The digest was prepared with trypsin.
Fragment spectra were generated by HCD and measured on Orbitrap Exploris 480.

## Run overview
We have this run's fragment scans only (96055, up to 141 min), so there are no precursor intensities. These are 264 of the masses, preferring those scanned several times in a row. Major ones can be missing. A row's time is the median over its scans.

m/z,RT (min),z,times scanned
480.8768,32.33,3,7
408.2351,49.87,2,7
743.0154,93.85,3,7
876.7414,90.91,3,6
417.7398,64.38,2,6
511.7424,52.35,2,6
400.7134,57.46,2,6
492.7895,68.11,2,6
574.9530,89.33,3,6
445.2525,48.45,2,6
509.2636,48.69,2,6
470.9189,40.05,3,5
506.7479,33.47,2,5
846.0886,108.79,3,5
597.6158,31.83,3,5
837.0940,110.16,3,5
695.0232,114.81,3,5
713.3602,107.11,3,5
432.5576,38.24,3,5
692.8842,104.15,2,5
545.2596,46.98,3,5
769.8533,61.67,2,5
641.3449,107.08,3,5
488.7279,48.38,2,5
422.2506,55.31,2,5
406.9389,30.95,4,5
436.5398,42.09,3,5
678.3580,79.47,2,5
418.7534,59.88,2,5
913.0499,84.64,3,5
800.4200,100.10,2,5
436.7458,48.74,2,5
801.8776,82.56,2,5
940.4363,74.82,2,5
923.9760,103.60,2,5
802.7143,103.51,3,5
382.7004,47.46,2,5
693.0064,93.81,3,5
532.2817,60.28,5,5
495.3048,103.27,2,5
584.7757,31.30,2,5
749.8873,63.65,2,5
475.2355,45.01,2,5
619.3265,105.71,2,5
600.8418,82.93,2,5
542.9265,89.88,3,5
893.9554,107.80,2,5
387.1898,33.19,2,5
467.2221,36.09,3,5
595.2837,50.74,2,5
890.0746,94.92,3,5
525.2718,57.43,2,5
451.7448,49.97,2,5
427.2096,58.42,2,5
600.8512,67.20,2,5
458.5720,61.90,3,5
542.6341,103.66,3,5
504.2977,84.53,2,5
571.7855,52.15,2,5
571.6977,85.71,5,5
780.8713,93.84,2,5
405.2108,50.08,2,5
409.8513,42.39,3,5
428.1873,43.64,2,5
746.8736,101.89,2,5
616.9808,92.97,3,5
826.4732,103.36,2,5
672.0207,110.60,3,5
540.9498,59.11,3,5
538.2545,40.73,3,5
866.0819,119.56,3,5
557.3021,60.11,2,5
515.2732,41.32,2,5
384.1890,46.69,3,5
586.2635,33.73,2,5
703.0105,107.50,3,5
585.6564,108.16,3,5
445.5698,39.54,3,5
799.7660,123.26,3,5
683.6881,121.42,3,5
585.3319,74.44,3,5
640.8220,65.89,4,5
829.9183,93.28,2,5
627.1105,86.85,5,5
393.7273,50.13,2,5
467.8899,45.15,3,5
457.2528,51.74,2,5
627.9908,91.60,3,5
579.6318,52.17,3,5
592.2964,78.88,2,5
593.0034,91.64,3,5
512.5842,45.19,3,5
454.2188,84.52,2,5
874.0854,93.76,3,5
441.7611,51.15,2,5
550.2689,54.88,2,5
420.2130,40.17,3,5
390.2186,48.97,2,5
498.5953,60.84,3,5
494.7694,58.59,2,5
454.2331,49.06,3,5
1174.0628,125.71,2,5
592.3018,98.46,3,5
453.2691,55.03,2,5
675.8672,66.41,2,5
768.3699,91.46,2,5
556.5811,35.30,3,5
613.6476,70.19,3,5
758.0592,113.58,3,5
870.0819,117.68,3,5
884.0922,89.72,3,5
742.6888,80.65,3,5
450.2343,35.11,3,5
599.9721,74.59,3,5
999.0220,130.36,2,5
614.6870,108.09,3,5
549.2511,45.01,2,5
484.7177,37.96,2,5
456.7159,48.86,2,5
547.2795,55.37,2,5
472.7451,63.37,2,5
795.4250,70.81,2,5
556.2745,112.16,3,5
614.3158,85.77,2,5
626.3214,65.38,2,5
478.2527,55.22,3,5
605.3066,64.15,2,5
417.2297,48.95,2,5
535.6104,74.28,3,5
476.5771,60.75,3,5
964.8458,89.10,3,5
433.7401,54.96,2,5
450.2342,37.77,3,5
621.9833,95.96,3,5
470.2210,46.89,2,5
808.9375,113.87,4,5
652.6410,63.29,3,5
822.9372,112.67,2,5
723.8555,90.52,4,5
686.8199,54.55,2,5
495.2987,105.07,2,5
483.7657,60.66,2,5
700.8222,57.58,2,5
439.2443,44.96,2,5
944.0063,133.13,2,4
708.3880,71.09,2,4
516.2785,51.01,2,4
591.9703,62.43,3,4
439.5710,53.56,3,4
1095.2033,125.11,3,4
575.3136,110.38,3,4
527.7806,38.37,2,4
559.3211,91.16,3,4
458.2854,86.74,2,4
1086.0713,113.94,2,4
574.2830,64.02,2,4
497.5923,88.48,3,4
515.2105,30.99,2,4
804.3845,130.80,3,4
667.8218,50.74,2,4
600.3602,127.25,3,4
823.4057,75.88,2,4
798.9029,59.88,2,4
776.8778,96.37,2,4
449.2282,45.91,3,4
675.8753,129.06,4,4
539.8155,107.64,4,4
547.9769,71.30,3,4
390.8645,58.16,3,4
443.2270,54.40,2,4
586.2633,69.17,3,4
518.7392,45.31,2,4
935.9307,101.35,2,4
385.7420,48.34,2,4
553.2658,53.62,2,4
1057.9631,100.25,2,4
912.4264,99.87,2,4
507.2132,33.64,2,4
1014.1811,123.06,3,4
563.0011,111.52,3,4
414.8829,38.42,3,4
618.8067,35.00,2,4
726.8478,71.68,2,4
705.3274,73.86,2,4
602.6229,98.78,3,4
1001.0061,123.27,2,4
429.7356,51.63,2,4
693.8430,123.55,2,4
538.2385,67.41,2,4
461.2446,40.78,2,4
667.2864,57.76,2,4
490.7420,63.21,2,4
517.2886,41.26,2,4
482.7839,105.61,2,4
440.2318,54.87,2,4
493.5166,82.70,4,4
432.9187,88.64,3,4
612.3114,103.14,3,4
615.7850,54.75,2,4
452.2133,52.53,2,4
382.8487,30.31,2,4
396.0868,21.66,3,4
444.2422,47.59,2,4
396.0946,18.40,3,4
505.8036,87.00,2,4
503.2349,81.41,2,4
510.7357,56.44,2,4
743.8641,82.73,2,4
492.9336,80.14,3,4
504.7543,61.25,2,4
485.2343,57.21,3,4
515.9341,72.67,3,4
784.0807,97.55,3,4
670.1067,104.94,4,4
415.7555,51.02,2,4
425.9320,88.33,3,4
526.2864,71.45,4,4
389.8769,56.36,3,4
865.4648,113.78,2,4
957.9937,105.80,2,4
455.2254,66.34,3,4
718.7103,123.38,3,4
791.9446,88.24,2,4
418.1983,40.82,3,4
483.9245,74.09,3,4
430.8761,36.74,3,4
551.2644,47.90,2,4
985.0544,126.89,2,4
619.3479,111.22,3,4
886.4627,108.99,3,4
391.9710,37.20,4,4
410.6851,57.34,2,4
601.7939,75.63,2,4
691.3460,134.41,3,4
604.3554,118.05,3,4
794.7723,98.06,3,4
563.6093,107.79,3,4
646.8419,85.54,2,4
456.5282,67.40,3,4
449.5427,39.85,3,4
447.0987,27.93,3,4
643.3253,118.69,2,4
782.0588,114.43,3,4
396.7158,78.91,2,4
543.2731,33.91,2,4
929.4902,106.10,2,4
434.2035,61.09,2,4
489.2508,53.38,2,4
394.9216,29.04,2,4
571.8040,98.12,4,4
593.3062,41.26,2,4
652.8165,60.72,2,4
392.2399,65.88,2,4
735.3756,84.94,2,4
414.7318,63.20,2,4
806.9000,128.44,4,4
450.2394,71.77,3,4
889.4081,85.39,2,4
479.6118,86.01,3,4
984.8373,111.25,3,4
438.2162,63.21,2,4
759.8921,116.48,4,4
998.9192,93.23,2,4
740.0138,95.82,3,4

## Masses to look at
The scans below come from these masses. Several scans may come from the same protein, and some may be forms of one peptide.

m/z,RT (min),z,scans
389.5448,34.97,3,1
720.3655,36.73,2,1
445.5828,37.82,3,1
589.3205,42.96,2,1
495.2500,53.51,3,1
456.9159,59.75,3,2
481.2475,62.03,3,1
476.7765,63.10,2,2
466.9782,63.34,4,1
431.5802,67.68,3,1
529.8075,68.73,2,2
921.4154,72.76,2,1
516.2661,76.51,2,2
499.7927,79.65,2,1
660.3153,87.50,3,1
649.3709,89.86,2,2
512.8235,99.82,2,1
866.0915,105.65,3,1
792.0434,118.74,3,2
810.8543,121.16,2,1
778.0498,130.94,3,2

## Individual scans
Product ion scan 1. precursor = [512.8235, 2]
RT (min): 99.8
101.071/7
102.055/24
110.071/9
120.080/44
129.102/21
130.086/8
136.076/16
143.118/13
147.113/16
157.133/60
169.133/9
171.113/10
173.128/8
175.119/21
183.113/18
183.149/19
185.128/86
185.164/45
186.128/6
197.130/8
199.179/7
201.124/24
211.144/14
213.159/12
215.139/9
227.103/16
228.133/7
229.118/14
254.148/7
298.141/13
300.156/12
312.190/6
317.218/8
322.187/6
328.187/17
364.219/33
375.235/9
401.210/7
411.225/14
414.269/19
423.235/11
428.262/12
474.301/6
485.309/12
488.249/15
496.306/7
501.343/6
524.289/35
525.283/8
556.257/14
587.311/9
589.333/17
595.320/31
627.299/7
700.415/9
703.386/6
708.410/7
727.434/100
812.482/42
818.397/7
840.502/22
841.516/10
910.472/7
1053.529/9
Peak labels: 129.102 (y1-18) | 130.086 (y1-17) | 147.113 (y1) | 185.164 (a2) | 213.159 (b2) | 317.218 (y3) | 328.187 (b3) | 414.269 (y4) | 485.309 (y5) | 812.482 (y8)
Rank 1: VIDLVAPLGK (probable)
Source protein: Transcription termination factor Rho (rho, Q1MA17, Rhizobium johnstonii)

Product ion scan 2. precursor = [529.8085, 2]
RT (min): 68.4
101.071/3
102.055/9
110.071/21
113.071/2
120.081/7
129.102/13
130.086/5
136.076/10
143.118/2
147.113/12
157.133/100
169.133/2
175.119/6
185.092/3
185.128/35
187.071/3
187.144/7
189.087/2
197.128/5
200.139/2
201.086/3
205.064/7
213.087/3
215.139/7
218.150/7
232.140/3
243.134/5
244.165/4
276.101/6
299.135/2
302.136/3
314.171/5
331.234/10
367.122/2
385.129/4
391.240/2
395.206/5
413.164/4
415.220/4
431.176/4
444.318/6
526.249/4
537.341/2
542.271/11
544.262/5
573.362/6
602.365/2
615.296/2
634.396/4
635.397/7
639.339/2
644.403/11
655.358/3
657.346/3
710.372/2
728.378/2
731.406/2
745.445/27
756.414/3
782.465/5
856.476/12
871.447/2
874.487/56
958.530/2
Peak labels: 102.055 (immonium E) | 129.102 (y1-18) | 130.086 (y1-17) | 147.113 (y1) | 157.133 (a2) | 185.128 (b2) | 200.139 (y2-18) | 201.086 (int. AE) | 215.139 (int. IE-28) | 218.150 (y2) | 243.134 (int. IE) | 302.136 (int. ETA) | 314.171 (b3) | 331.234 (y3) | 415.220 (b4) | 431.176 (int. ETAE) | 444.318 (y4) | 573.362 (y5) | 615.296 (b6) | 644.403 (y6) | 710.372 (b7-18) | 728.378 (b7) | 745.445 (y7) | 856.476 (y8-18) | 874.487 (y8)
Rank 1: AIETAEILAK (confident)
Source protein: Histidine phosphatase family protein (RL0332, Q1MMI0, Rhizobium johnstonii)

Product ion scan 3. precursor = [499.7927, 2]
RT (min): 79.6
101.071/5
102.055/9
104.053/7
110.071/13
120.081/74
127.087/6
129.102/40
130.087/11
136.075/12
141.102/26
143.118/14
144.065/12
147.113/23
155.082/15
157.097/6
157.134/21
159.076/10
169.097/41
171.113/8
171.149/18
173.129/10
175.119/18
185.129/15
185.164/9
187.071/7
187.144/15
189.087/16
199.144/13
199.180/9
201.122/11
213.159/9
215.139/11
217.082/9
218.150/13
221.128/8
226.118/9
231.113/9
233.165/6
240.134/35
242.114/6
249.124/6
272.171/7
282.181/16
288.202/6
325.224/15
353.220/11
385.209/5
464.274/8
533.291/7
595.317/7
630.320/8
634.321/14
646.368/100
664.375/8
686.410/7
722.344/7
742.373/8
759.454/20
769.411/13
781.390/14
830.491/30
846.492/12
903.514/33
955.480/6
Peak labels: 101.071 (immonium Q) | 120.081 (immonium F) | 141.102 (a2) | 169.097 (b2) | 175.119 (y1) | 240.134 (b3) | 282.181 (int. PAL) | 325.224 (a4) | 353.220 (b4) | 464.274 (y8(2+)) | 646.368 (y5) | 759.454 (y6) | 830.491 (y7)
Rank 1: APALPQFVR (likely)
Source protein: histidine kinase (RL3743, Q1MCU7, Rhizobium johnstonii), if the peptide is right

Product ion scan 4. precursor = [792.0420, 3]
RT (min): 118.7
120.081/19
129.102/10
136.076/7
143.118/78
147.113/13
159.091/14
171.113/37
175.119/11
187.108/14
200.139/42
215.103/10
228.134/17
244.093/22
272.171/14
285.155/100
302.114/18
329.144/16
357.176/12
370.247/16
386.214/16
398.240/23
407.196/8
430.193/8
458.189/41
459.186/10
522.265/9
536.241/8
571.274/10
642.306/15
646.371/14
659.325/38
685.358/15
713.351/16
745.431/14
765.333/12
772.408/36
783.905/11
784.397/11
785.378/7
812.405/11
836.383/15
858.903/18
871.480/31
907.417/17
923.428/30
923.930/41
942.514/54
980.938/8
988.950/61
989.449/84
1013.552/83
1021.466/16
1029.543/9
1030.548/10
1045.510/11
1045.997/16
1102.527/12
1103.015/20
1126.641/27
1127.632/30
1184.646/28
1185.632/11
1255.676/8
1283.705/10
Peak labels: no assignments
Rank 1: not identified
Some peaks fit a peptide that may have been co-isolated: DVNELAAVIHEAFR, 2+, precursor 792.41. Ions: 175.119 (y1) | 215.103 (b2) | 329.144 (b3) | 458.189 (b4) | 522.265 (y4) | 571.274 (b5) | 642.306 (b6) | 659.325 (y5) | 713.351 (b7) | 772.408 (y6) | 871.480 (y7) | 942.514 (y8) | 1013.552 (y9) | 1126.641 (y10) | 1255.676 (y11)

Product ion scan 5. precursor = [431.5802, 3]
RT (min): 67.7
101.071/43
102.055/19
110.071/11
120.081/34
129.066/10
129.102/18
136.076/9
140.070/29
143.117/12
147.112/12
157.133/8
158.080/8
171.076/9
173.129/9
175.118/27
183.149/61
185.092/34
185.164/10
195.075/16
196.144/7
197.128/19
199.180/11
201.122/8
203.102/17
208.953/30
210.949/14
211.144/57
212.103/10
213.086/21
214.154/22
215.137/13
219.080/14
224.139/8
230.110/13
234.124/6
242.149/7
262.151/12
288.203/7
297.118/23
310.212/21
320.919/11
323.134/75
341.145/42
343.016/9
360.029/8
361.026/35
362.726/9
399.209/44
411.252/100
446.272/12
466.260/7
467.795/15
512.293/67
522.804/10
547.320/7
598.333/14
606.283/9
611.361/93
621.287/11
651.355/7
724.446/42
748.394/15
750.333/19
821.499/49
Peak labels: 101.071 (immonium Q) | 102.055 (a1) | 110.071 (immonium H) | 175.118 (y1) | 203.102 (a2) | 213.086 (b2-18) | 262.151 (y2) | 310.212 (int. PLV) | 341.145 (b3-18) | 362.726 (y6(2+)) | 399.209 (y3) | 411.252 (y7(2+)) | 467.795 (y8(2+)) | 512.293 (y4) | 611.361 (y5) | 724.446 (y6) | 821.499 (y7)
Rank 1: ETQLPLVIHSR (confident)
Source protein: DNAse (RL2472, Q1MGG2, Rhizobium johnstonii)

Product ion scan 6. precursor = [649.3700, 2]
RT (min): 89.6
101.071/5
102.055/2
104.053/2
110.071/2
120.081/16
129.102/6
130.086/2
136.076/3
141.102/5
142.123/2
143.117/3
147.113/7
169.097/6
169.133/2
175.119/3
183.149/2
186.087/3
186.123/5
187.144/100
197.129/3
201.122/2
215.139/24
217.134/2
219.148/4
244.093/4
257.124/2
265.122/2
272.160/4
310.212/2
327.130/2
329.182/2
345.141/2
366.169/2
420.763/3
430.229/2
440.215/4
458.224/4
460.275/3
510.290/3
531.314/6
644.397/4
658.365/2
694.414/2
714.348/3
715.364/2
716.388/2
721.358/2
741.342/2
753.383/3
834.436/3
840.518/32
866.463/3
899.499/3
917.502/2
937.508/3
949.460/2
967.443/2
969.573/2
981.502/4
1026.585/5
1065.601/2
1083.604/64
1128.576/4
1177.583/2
Peak labels: 102.055 (immonium E) | 129.102 (y1-18) | 130.086 (y1-17) | 147.113 (y1) | 187.144 (a2) | 197.129 (b2-18) | 201.122 (y2-17) | 215.139 (b2) | 244.093 (int. GGE) | 272.160 (b3) | 310.212 (int. PVI) | 329.182 (b4) | 420.763 (y8(2+)) | 430.229 (a5) | 440.215 (b5-18) | 458.224 (b5) | 460.275 (y4) | 510.290 (int. PVIAE) | 531.314 (y5) | 644.397 (y6) | 840.518 (y8) | 1026.585 (y10) | 1065.601 (y11-18) | 1083.604 (y11)
Rank 1: TIGGEPVIAELAK (confident)
Source protein: Cell division DNA translocase protein (RL0161, Q1MN02, Rhizobium johnstonii)

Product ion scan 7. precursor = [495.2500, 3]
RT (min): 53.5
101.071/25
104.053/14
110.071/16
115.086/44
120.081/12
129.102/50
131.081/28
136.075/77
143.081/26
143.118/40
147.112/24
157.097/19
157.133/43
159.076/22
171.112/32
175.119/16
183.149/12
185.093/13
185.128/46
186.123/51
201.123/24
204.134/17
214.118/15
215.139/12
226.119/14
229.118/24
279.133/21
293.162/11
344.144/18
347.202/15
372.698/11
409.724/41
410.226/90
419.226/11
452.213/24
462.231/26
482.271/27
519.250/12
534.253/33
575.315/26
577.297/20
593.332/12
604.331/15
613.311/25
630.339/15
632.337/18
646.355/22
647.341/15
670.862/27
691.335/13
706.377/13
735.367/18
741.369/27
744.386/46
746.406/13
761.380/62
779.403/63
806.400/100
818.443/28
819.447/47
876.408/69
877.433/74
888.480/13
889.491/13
Peak labels: no assignments
Rank 1: unknown

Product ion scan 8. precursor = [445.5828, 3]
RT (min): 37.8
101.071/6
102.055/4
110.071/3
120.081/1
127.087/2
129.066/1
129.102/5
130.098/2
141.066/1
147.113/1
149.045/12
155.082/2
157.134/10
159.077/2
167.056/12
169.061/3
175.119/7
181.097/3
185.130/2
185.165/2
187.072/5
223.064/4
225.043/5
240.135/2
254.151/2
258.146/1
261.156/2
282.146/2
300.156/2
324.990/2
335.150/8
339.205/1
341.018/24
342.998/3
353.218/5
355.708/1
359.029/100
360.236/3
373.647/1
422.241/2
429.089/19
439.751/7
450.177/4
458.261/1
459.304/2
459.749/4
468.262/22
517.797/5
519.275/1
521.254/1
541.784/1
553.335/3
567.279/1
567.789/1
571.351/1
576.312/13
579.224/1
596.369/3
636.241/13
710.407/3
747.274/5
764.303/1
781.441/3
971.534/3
Peak labels: 102.055 (a1) | 110.071 (immonium H) | 159.077 (a2) | 169.061 (b2-18) | 175.119 (y1) | 187.072 (b2) | 254.151 (int. VGP) | 282.146 (b3-18) | 300.156 (b3) | 355.708 (y6(2+)) | 360.236 (y3) | 439.751 (y8(2+)) | 459.304 (y4) | 459.749 (y9-17(2+)) | 468.262 (y9(2+)) | 517.797 (y10(2+)) | 596.369 (y5) | 710.407 (y6) | 781.441 (y7)
Rank 1: EGLVGPANHVGKR picked at isotope +1 (confident)
Source protein: Cell division DNA translocase protein (RL0161, Q1MN02, Rhizobium johnstonii)

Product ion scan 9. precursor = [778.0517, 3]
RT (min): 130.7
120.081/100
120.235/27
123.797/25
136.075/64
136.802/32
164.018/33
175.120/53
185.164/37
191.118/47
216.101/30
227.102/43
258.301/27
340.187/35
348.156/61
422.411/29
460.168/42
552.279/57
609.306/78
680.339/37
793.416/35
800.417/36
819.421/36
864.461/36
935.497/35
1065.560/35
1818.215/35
Peak labels: no assignments
Rank 1: not identified

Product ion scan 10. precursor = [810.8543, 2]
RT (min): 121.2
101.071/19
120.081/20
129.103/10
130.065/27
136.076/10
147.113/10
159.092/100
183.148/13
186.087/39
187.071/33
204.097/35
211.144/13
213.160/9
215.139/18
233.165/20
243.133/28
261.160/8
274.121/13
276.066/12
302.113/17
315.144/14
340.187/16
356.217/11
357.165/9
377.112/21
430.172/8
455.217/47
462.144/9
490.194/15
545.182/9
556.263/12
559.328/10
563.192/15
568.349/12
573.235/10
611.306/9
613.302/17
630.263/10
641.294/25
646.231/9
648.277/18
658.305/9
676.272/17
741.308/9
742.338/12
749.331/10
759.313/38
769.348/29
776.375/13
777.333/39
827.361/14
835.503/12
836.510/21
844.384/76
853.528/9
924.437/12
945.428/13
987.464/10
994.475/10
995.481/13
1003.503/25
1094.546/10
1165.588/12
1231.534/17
Peak labels: 101.071 (immonium Q) | 159.092 (immonium W) | 186.087 (y2-18) | 187.071 (y2-17) | 204.097 (y2) | 215.139 (b2) | 340.187 (int. PIE) | 357.165 (b3-18) | 377.112 (int. TC(+57.02)D) | 430.172 (int. DWQ) | 455.217 (int. PIED) | 462.144 (int. C(+57.02)DW) | 490.194 (b4) | 563.192 (int. TC(+57.02)DW) | 641.294 (int. PIEDW) | 648.277 (a5) | 676.272 (b5) | 749.331 (a6) | 759.313 (b6-18) | 769.348 (int. PIEDWQ) | 777.333 (b6) | 827.361 (y7-17) | 844.384 (y7) | 945.428 (y8) | 987.464 (b8) | 1231.534 (b10)
Rank 1: LTC(+57.02)DWTPIEDWQG (confident)
Source protein: Histidine phosphatase family protein (RL0332, Q1MMI0, Rhizobium johnstonii)

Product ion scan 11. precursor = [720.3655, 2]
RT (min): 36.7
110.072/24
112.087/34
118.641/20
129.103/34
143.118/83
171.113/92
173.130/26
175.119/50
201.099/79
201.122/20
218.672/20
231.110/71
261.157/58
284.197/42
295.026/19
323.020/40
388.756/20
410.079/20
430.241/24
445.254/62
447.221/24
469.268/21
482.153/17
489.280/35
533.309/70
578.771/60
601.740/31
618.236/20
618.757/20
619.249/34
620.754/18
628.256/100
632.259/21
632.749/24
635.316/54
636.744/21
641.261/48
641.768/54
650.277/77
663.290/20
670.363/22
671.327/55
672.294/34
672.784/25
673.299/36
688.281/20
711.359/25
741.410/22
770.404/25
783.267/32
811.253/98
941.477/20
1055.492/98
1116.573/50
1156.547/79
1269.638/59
Peak labels: no assignments
Rank 1: no confident match

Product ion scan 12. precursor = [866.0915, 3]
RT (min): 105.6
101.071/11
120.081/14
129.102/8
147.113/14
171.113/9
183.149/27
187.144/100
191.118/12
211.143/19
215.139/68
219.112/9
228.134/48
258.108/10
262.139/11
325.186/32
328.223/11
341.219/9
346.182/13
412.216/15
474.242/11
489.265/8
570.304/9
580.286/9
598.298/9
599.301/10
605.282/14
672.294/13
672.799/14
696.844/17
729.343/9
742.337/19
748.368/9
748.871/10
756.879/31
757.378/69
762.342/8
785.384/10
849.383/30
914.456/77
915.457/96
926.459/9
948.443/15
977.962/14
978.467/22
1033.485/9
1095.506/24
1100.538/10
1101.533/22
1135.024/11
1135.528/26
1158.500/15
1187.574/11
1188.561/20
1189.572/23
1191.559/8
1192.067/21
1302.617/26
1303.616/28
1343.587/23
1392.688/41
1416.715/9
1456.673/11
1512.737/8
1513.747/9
Peak labels: 101.071 (immonium Q) | 187.144 (a2) | 215.139 (b2) | 258.108 (int. GAE) | 328.223 (b3) | 346.182 (y4) | 474.242 (y5) | 605.282 (y6) | 672.294 (y13(2+)) | 672.799 (y13(2+) M+1) | 742.337 (y7) | 785.384 (y15(2+)) | 977.962 (y19(2+)) | 978.467 (y19(2+) M+1) | 1033.485 (y20-17(2+)) | 1135.024 (y22(2+)) | 1135.528 (y22(2+) M+1) | 1158.500 (y11) | 1191.559 (y23(2+)) | 1192.067 (y23(2+) M+1) | 1343.587 (y13) | 1456.673 (y14)
Rank 1: TILGEQGAEQLLGQGDMLHMQGGGR (probable)
Source protein: Cell division DNA translocase protein (RL0161, Q1MN02, Rhizobium johnstonii)

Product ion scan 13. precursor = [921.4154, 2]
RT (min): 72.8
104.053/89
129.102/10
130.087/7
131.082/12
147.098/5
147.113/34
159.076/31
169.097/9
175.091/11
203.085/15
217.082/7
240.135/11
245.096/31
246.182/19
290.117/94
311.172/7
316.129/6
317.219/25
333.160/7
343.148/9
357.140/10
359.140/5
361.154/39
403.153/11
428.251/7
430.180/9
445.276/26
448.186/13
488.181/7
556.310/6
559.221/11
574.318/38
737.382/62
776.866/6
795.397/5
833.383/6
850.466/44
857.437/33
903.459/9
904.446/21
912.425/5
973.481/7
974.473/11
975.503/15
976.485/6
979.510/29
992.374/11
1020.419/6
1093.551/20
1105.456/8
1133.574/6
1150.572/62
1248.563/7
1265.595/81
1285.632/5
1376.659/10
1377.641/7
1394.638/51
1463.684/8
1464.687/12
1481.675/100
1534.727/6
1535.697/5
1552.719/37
Peak labels: 104.053 (immonium M) | 129.102 (y1-18) | 130.087 (y1-17) | 131.082 (a2) | 147.113 (y1) | 159.076 (b2) | 175.091 (int. AM-28) | 203.085 (int. AM) | 217.082 (int. SE) | 246.182 (y2) | 290.117 (b3) | 317.219 (y3) | 333.160 (a4) | 361.154 (b4) | 428.251 (y4-17) | 430.180 (b5-18) | 445.276 (y4) | 448.186 (b5) | 556.310 (y5-18) | 559.221 (b6-18) | 574.318 (y5) | 737.382 (y6) | 776.866 (y14(2+)) | 850.466 (y7) | 979.510 (y8) | 1093.551 (y9) | 1150.572 (y10) | 1248.563 (y11-17) | 1265.595 (y11) | 1394.638 (y12) | 1481.675 (y13) | 1535.697 (y14-17) | 1552.719 (y14)
Rank 1: SAMASEDGNELYEQAVK (confident)
Source protein: Cell division DNA translocase protein (RL0161, Q1MN02, Rhizobium johnstonii)

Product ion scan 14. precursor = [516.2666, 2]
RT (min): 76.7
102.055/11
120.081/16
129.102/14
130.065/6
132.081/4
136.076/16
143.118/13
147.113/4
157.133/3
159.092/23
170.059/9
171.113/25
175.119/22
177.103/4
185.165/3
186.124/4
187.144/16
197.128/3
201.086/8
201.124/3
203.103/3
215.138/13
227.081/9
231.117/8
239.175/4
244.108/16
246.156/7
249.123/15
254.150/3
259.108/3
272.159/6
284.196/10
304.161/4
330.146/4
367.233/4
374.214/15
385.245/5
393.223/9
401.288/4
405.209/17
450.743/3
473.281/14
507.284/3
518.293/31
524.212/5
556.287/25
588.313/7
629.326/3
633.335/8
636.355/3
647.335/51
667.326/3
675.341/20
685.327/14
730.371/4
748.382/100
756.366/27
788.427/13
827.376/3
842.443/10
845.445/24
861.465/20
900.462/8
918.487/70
Peak labels: 159.092 (immonium W) | 175.119 (y1) | 244.108 (b2) | 246.156 (y2) | 374.214 (y4) | 473.281 (y5) | 588.313 (y6) | 675.341 (y7) | 788.427 (y8) | 845.445 (y9)
Rank 1: WGLSDVGAAR (confident)
Source protein: Histidine phosphatase family protein (RL0332, Q1MMI0, Rhizobium johnstonii)
Likely co-fragmented peptide: LGLTELTER, 2+, precursor 516.29. Ions: 171.113 (b2) | 284.196 (b3) | 304.161 (y2) | 385.245 (b4) | 405.209 (y3) | 518.293 (y4) | 647.335 (y5) | 748.382 (y6) | 861.465 (y7) | 918.487 (y8)

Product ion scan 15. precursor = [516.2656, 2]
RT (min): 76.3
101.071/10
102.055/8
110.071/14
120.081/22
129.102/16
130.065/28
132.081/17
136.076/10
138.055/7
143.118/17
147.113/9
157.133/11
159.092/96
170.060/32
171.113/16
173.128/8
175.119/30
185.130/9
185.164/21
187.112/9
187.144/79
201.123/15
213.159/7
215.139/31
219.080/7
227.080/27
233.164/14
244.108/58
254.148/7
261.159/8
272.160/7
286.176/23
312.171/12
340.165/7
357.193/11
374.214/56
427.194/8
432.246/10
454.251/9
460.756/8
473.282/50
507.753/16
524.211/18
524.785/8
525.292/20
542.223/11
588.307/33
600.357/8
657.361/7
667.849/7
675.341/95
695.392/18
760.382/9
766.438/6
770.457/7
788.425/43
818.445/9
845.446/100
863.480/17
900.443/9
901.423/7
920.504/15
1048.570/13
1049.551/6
The same precursor as scan 14 and at about the same time. Shared peaks include that scan's b2, y1, y4, y5, y6, y7, y8 and y9.
Peak labels: 143.118 (int. GL-28) | 159.092 (immonium W) | 171.113 (int. GL) | 173.128 (int. LS-28) | 175.119 (y1) | 201.123 (int. LS) | 244.108 (b2) | 357.193 (b3) | 374.214 (y4) | 473.282 (y5) | 507.753 (precursor-17(2+)) | 588.307 (y6) | 675.341 (y7) | 788.425 (y8) | 845.446 (y9)
Rank 1: WGLSDVGAAR (confident)
Source protein: Histidine phosphatase family protein (RL0332, Q1MMI0, Rhizobium johnstonii)

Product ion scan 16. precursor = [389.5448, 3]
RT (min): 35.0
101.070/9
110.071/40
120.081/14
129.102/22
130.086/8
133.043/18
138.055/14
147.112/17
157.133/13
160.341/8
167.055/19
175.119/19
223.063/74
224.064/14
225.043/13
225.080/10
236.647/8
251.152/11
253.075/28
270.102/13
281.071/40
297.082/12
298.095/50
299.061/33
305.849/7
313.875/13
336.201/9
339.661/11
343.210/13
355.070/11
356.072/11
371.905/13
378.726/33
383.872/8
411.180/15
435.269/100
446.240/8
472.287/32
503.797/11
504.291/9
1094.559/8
Peak labels: 110.071 (immonium H) | 133.043 (a1) | 175.119 (y1) | 236.647 (y4(2+)) | 270.102 (a2) | 298.095 (b2) | 336.201 (y9(3+)) | 339.661 (b6-17(2+)) | 343.210 (y6(2+)) | 378.726 (y7(2+)) | 383.872 (precursor-17(3+)) | 411.180 (b3) | 435.269 (y8(2+)) | 472.287 (y4) | 503.797 (y9(2+))
Rank 1: C(+57.02)HLAGRPISR (confident)
Source protein: Histidine phosphatase family protein (RL0332, Q1MMI0, Rhizobium johnstonii)

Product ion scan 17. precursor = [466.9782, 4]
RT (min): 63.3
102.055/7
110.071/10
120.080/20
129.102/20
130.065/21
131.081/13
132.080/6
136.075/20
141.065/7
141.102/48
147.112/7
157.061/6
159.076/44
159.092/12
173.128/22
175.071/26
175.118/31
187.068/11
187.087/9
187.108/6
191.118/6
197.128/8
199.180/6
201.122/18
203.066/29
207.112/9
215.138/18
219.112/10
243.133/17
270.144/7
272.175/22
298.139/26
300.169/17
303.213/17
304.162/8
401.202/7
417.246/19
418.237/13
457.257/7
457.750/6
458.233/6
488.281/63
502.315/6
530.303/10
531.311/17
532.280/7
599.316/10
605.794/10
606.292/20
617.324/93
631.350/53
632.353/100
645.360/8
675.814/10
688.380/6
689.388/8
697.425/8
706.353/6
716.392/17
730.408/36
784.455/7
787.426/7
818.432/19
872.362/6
Peak labels: 102.055 (immonium E) | 110.071 (immonium H) | 131.081 (a2) | 141.065 (b2-18) | 159.076 (b2) | 175.118 (y1) | 675.814 (y11(2+)) | 872.362 (y7)
Rank 1: ASGVTVEIVHAMHENDR (probable)
Source protein: Histidine phosphatase family protein (RL0332, Q1MMI0, Rhizobium johnstonii)

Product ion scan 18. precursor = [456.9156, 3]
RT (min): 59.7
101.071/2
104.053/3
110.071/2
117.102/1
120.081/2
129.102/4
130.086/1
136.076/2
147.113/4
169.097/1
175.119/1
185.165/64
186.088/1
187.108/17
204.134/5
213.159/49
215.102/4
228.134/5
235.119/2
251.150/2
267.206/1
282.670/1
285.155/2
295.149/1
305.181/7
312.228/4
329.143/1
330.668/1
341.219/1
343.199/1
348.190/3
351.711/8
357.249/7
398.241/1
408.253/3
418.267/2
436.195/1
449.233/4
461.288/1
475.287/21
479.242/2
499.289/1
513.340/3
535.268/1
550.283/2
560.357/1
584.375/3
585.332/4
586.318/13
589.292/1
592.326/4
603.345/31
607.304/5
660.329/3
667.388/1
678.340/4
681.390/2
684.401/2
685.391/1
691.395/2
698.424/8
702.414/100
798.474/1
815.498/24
Peak labels: 104.053 (immonium M) | 110.071 (immonium H) | 129.102 (y1-18) | 130.086 (y1-17) | 147.113 (y1) | 187.108 (y2-17) | 204.134 (y2) | 295.149 (y7-18(2+)) | 330.668 (y8-18(2+)) | 348.190 (y4) | 449.233 (y5) | 479.242 (b4) | 550.283 (y6) | 589.292 (y7-18) | 592.326 (b5) | 607.304 (y7) | 660.329 (y8-18) | 678.340 (y8) | 691.395 (b6)
Rank 1: MPHLLVAGTTGSGK (probable)
Source protein: Cell division DNA translocase protein (RL0161, Q1MN02, Rhizobium johnstonii)
Likely co-fragmented peptide: VLVQGLTGK, 2+, precursor 457.79. Ions: 213.159 (b2) | 305.181 (y3) | 312.228 (b3) | 418.267 (y4) | 475.287 (y5) | 603.345 (y6) | 702.414 (y7) | 815.498 (y8)

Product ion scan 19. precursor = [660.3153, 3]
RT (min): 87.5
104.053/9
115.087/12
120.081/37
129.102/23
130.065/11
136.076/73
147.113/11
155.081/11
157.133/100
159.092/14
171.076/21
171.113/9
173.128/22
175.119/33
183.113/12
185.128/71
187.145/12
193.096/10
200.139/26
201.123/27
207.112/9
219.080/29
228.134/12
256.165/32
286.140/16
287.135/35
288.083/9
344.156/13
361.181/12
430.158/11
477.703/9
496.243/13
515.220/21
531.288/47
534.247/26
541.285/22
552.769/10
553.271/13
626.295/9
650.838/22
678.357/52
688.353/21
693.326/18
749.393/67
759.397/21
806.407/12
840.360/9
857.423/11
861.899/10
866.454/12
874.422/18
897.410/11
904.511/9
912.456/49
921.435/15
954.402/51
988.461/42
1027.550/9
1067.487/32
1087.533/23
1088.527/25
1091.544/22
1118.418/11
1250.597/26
Peak labels: 120.081 (immonium F) | 136.076 (immonium Y) | 175.119 (y1) | 344.156 (y3-17) | 361.181 (y3) | 477.703 (b10(2+)) | 515.220 (b4) | 531.288 (y5) | 534.247 (b11(2+)) | 678.357 (y6) | 749.393 (y7) | 840.360 (b9) | 912.456 (y8) | 954.402 (b10) | 1067.487 (b11)
Rank 1: DRDQPGGGGNLYAFGLADR (confident)
Source protein: Histidine phosphatase family protein (RL0332, Q1MMI0, Rhizobium johnstonii)
Likely co-fragmented peptide: ALAANGDIYVNDAFSAAHR, 3+, precursor 659.33. Ions: 185.128 (b2) | 256.165 (b3) | 541.285 (y5) | 688.353 (y6) | 874.422 (y8) | 988.461 (y9) | 1087.533 (y10) | 1250.597 (y11)

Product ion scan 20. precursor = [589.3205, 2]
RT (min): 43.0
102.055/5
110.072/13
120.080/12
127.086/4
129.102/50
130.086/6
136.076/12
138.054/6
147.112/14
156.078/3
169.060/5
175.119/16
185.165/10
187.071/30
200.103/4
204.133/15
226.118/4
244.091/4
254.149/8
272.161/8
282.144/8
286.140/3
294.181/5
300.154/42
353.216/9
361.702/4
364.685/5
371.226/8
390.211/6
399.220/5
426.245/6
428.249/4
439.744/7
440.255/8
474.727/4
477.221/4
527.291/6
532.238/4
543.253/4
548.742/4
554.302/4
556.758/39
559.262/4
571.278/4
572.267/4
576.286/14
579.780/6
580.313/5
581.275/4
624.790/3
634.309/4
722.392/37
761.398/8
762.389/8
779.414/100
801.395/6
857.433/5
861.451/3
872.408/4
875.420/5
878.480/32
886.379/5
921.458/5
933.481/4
Peak labels: 102.055 (a1) | 110.072 (immonium H) | 129.102 (y1-18) | 130.086 (y1-17) | 147.112 (y1) | 169.060 (b2-18) | 187.071 (b2) | 204.133 (y2) | 226.118 (int. GPA) | 254.149 (int. VGP) | 272.161 (a3) | 282.144 (b3-18) | 300.154 (b3) | 361.702 (y7(2+)) | 371.226 (a4) | 390.211 (y8(2+)) | 399.220 (b4) | 439.744 (y9(2+)) | 554.302 (y5) | 576.286 (int. PANHVG) | 580.313 (precursor-18(2+)) | 722.392 (y7) | 762.389 (y8-17) | 779.414 (y8) | 861.451 (y9-17) | 878.480 (y9)
Rank 1: EGLVGPANHVGK (confident)
Source protein: Cell division DNA translocase protein (RL0161, Q1MN02, Rhizobium johnstonii)

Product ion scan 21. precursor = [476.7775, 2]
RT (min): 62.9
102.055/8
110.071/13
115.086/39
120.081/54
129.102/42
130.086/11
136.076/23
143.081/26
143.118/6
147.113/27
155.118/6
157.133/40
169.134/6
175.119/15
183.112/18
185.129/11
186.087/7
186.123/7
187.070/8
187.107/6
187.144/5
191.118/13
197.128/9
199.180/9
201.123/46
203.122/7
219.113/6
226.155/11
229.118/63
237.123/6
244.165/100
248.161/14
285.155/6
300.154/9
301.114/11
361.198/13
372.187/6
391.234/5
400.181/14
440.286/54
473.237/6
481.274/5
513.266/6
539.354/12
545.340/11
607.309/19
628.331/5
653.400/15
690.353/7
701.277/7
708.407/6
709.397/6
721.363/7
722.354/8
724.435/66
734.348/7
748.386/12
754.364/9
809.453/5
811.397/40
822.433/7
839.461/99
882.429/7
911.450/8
Peak labels: 129.102 (y1-18) | 130.086 (y1-17) | 147.113 (y1) | 169.134 (int. VP-28) | 186.087 (int. AN) | 187.070 (int. DA) | 197.128 (int. VP) | 201.123 (a2) | 226.155 (y2-18) | 229.118 (b2) | 244.165 (y2) | 285.155 (int. ANV) | 300.154 (b3) | 301.114 (int. DAN) | 400.181 (int. DANV) | 440.286 (y4) | 513.266 (b5) | 539.354 (y5) | 653.400 (y6) | 724.435 (y7) | 822.433 (y8-17) | 839.461 (y8)
Rank 1: IDANVPVPK (confident)
Source protein: Histidine phosphatase family protein (RL0332, Q1MMI0, Rhizobium johnstonii)
Likely co-fragmented peptide: AAGFSEFPK, 2+, precursor 477.24. Ions: 143.081 (b2) | 391.234 (y3) | 607.309 (y5) | 811.397 (y7) | 882.429 (y8)

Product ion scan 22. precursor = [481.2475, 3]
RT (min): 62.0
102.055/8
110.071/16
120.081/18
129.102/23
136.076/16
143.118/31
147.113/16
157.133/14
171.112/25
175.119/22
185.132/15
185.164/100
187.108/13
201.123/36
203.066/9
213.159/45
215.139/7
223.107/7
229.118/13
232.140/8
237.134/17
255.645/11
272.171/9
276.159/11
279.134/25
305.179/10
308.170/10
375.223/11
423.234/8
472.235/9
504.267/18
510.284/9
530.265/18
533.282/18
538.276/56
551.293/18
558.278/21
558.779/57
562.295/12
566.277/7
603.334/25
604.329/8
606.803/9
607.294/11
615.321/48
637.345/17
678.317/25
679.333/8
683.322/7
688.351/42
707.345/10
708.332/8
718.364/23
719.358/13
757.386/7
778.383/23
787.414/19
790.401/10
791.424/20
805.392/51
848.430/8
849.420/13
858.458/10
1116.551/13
Peak labels: 102.055 (immonium E) | 110.071 (immonium H) | 120.081 (immonium F) | 129.102 (y1-18) | 147.113 (y1) | 237.134 (b2) | 375.223 (y3) | 504.267 (y4) | 510.284 (a5) | 538.276 (b5) | 566.277 (y10-17(2+)) | 603.334 (y5) | 637.345 (b6) | 718.364 (y6) | 805.392 (y7)
Rank 1: VHGPFVSDVEVEK (confident)
Source protein: Cell division DNA translocase protein (RL0161, Q1MN02, Rhizobium johnstonii)
Likely co-fragmented peptide: VILGGGSAVHQFTR, 3+, precursor 481.27. Ions: 175.119 (y1) | 213.159 (b2) | 423.234 (y3) | 551.293 (y4) | 688.351 (y5) | 787.414 (y6) | 858.458 (y7) | 1116.551 (y11)

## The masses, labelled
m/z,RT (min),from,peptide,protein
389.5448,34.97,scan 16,C(+57.02)HLAGRPISR,Histidine phosphatase family protein (Q1MMI0)
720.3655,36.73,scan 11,unknown,-
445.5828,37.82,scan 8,EGLVGPANHVGKR picked at isotope +1,Cell division DNA translocase protein (Q1MN02)
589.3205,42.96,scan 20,EGLVGPANHVGK,Cell division DNA translocase protein (Q1MN02)
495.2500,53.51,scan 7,unknown,-
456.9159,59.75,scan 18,MPHLLVAGTTGSGK,Cell division DNA translocase protein (Q1MN02)
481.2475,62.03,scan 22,VHGPFVSDVEVEK,Cell division DNA translocase protein (Q1MN02)
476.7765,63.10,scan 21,IDANVPVPK,Histidine phosphatase family protein (Q1MMI0)
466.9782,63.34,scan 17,ASGVTVEIVHAMHENDR,Histidine phosphatase family protein (Q1MMI0)
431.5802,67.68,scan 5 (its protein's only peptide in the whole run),ETQLPLVIHSR,DNAse (Q1MGG2) (rests on one peptide)
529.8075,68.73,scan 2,AIETAEILAK,Histidine phosphatase family protein (Q1MMI0)
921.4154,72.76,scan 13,SAMASEDGNELYEQAVK,Cell division DNA translocase protein (Q1MN02)
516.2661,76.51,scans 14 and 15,WGLSDVGAAR,Histidine phosphatase family protein (Q1MMI0)
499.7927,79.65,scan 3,APALPQFVR (uncertain),"histidine kinase (Q1MCU7), if the peptide is right"
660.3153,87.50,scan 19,DRDQPGGGGNLYAFGLADR,Histidine phosphatase family protein (Q1MMI0)
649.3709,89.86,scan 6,TIGGEPVIAELAK,Cell division DNA translocase protein (Q1MN02)
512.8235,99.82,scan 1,VIDLVAPLGK,rho
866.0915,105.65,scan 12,TILGEQGAEQLLGQGDMLHMQGGGR,Cell division DNA translocase protein (Q1MN02)
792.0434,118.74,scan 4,unknown,-
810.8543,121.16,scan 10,LTC(+57.02)DWTPIEDWQG,Histidine phosphatase family protein (Q1MMI0)
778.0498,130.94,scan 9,unknown,-

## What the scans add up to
- Scans 2, 10, 14, 15, 16, 17, 19 and 21: 7 peptides of Histidine phosphatase family protein (RL0332, Q1MMI0, Rhizobium johnstonii). These scans cover residues 13-31, 55-81, 151-179 and 181-193 of its 193 residues.
- Scans 6, 8, 12, 13, 18, 20 and 22: 7 peptides of Cell division DNA translocase protein (RL0161, Q1MN02, Rhizobium johnstonii). These scans cover residues 409-435, 632-656, 660-672, 709-725 and 759-771 of its 781 residues.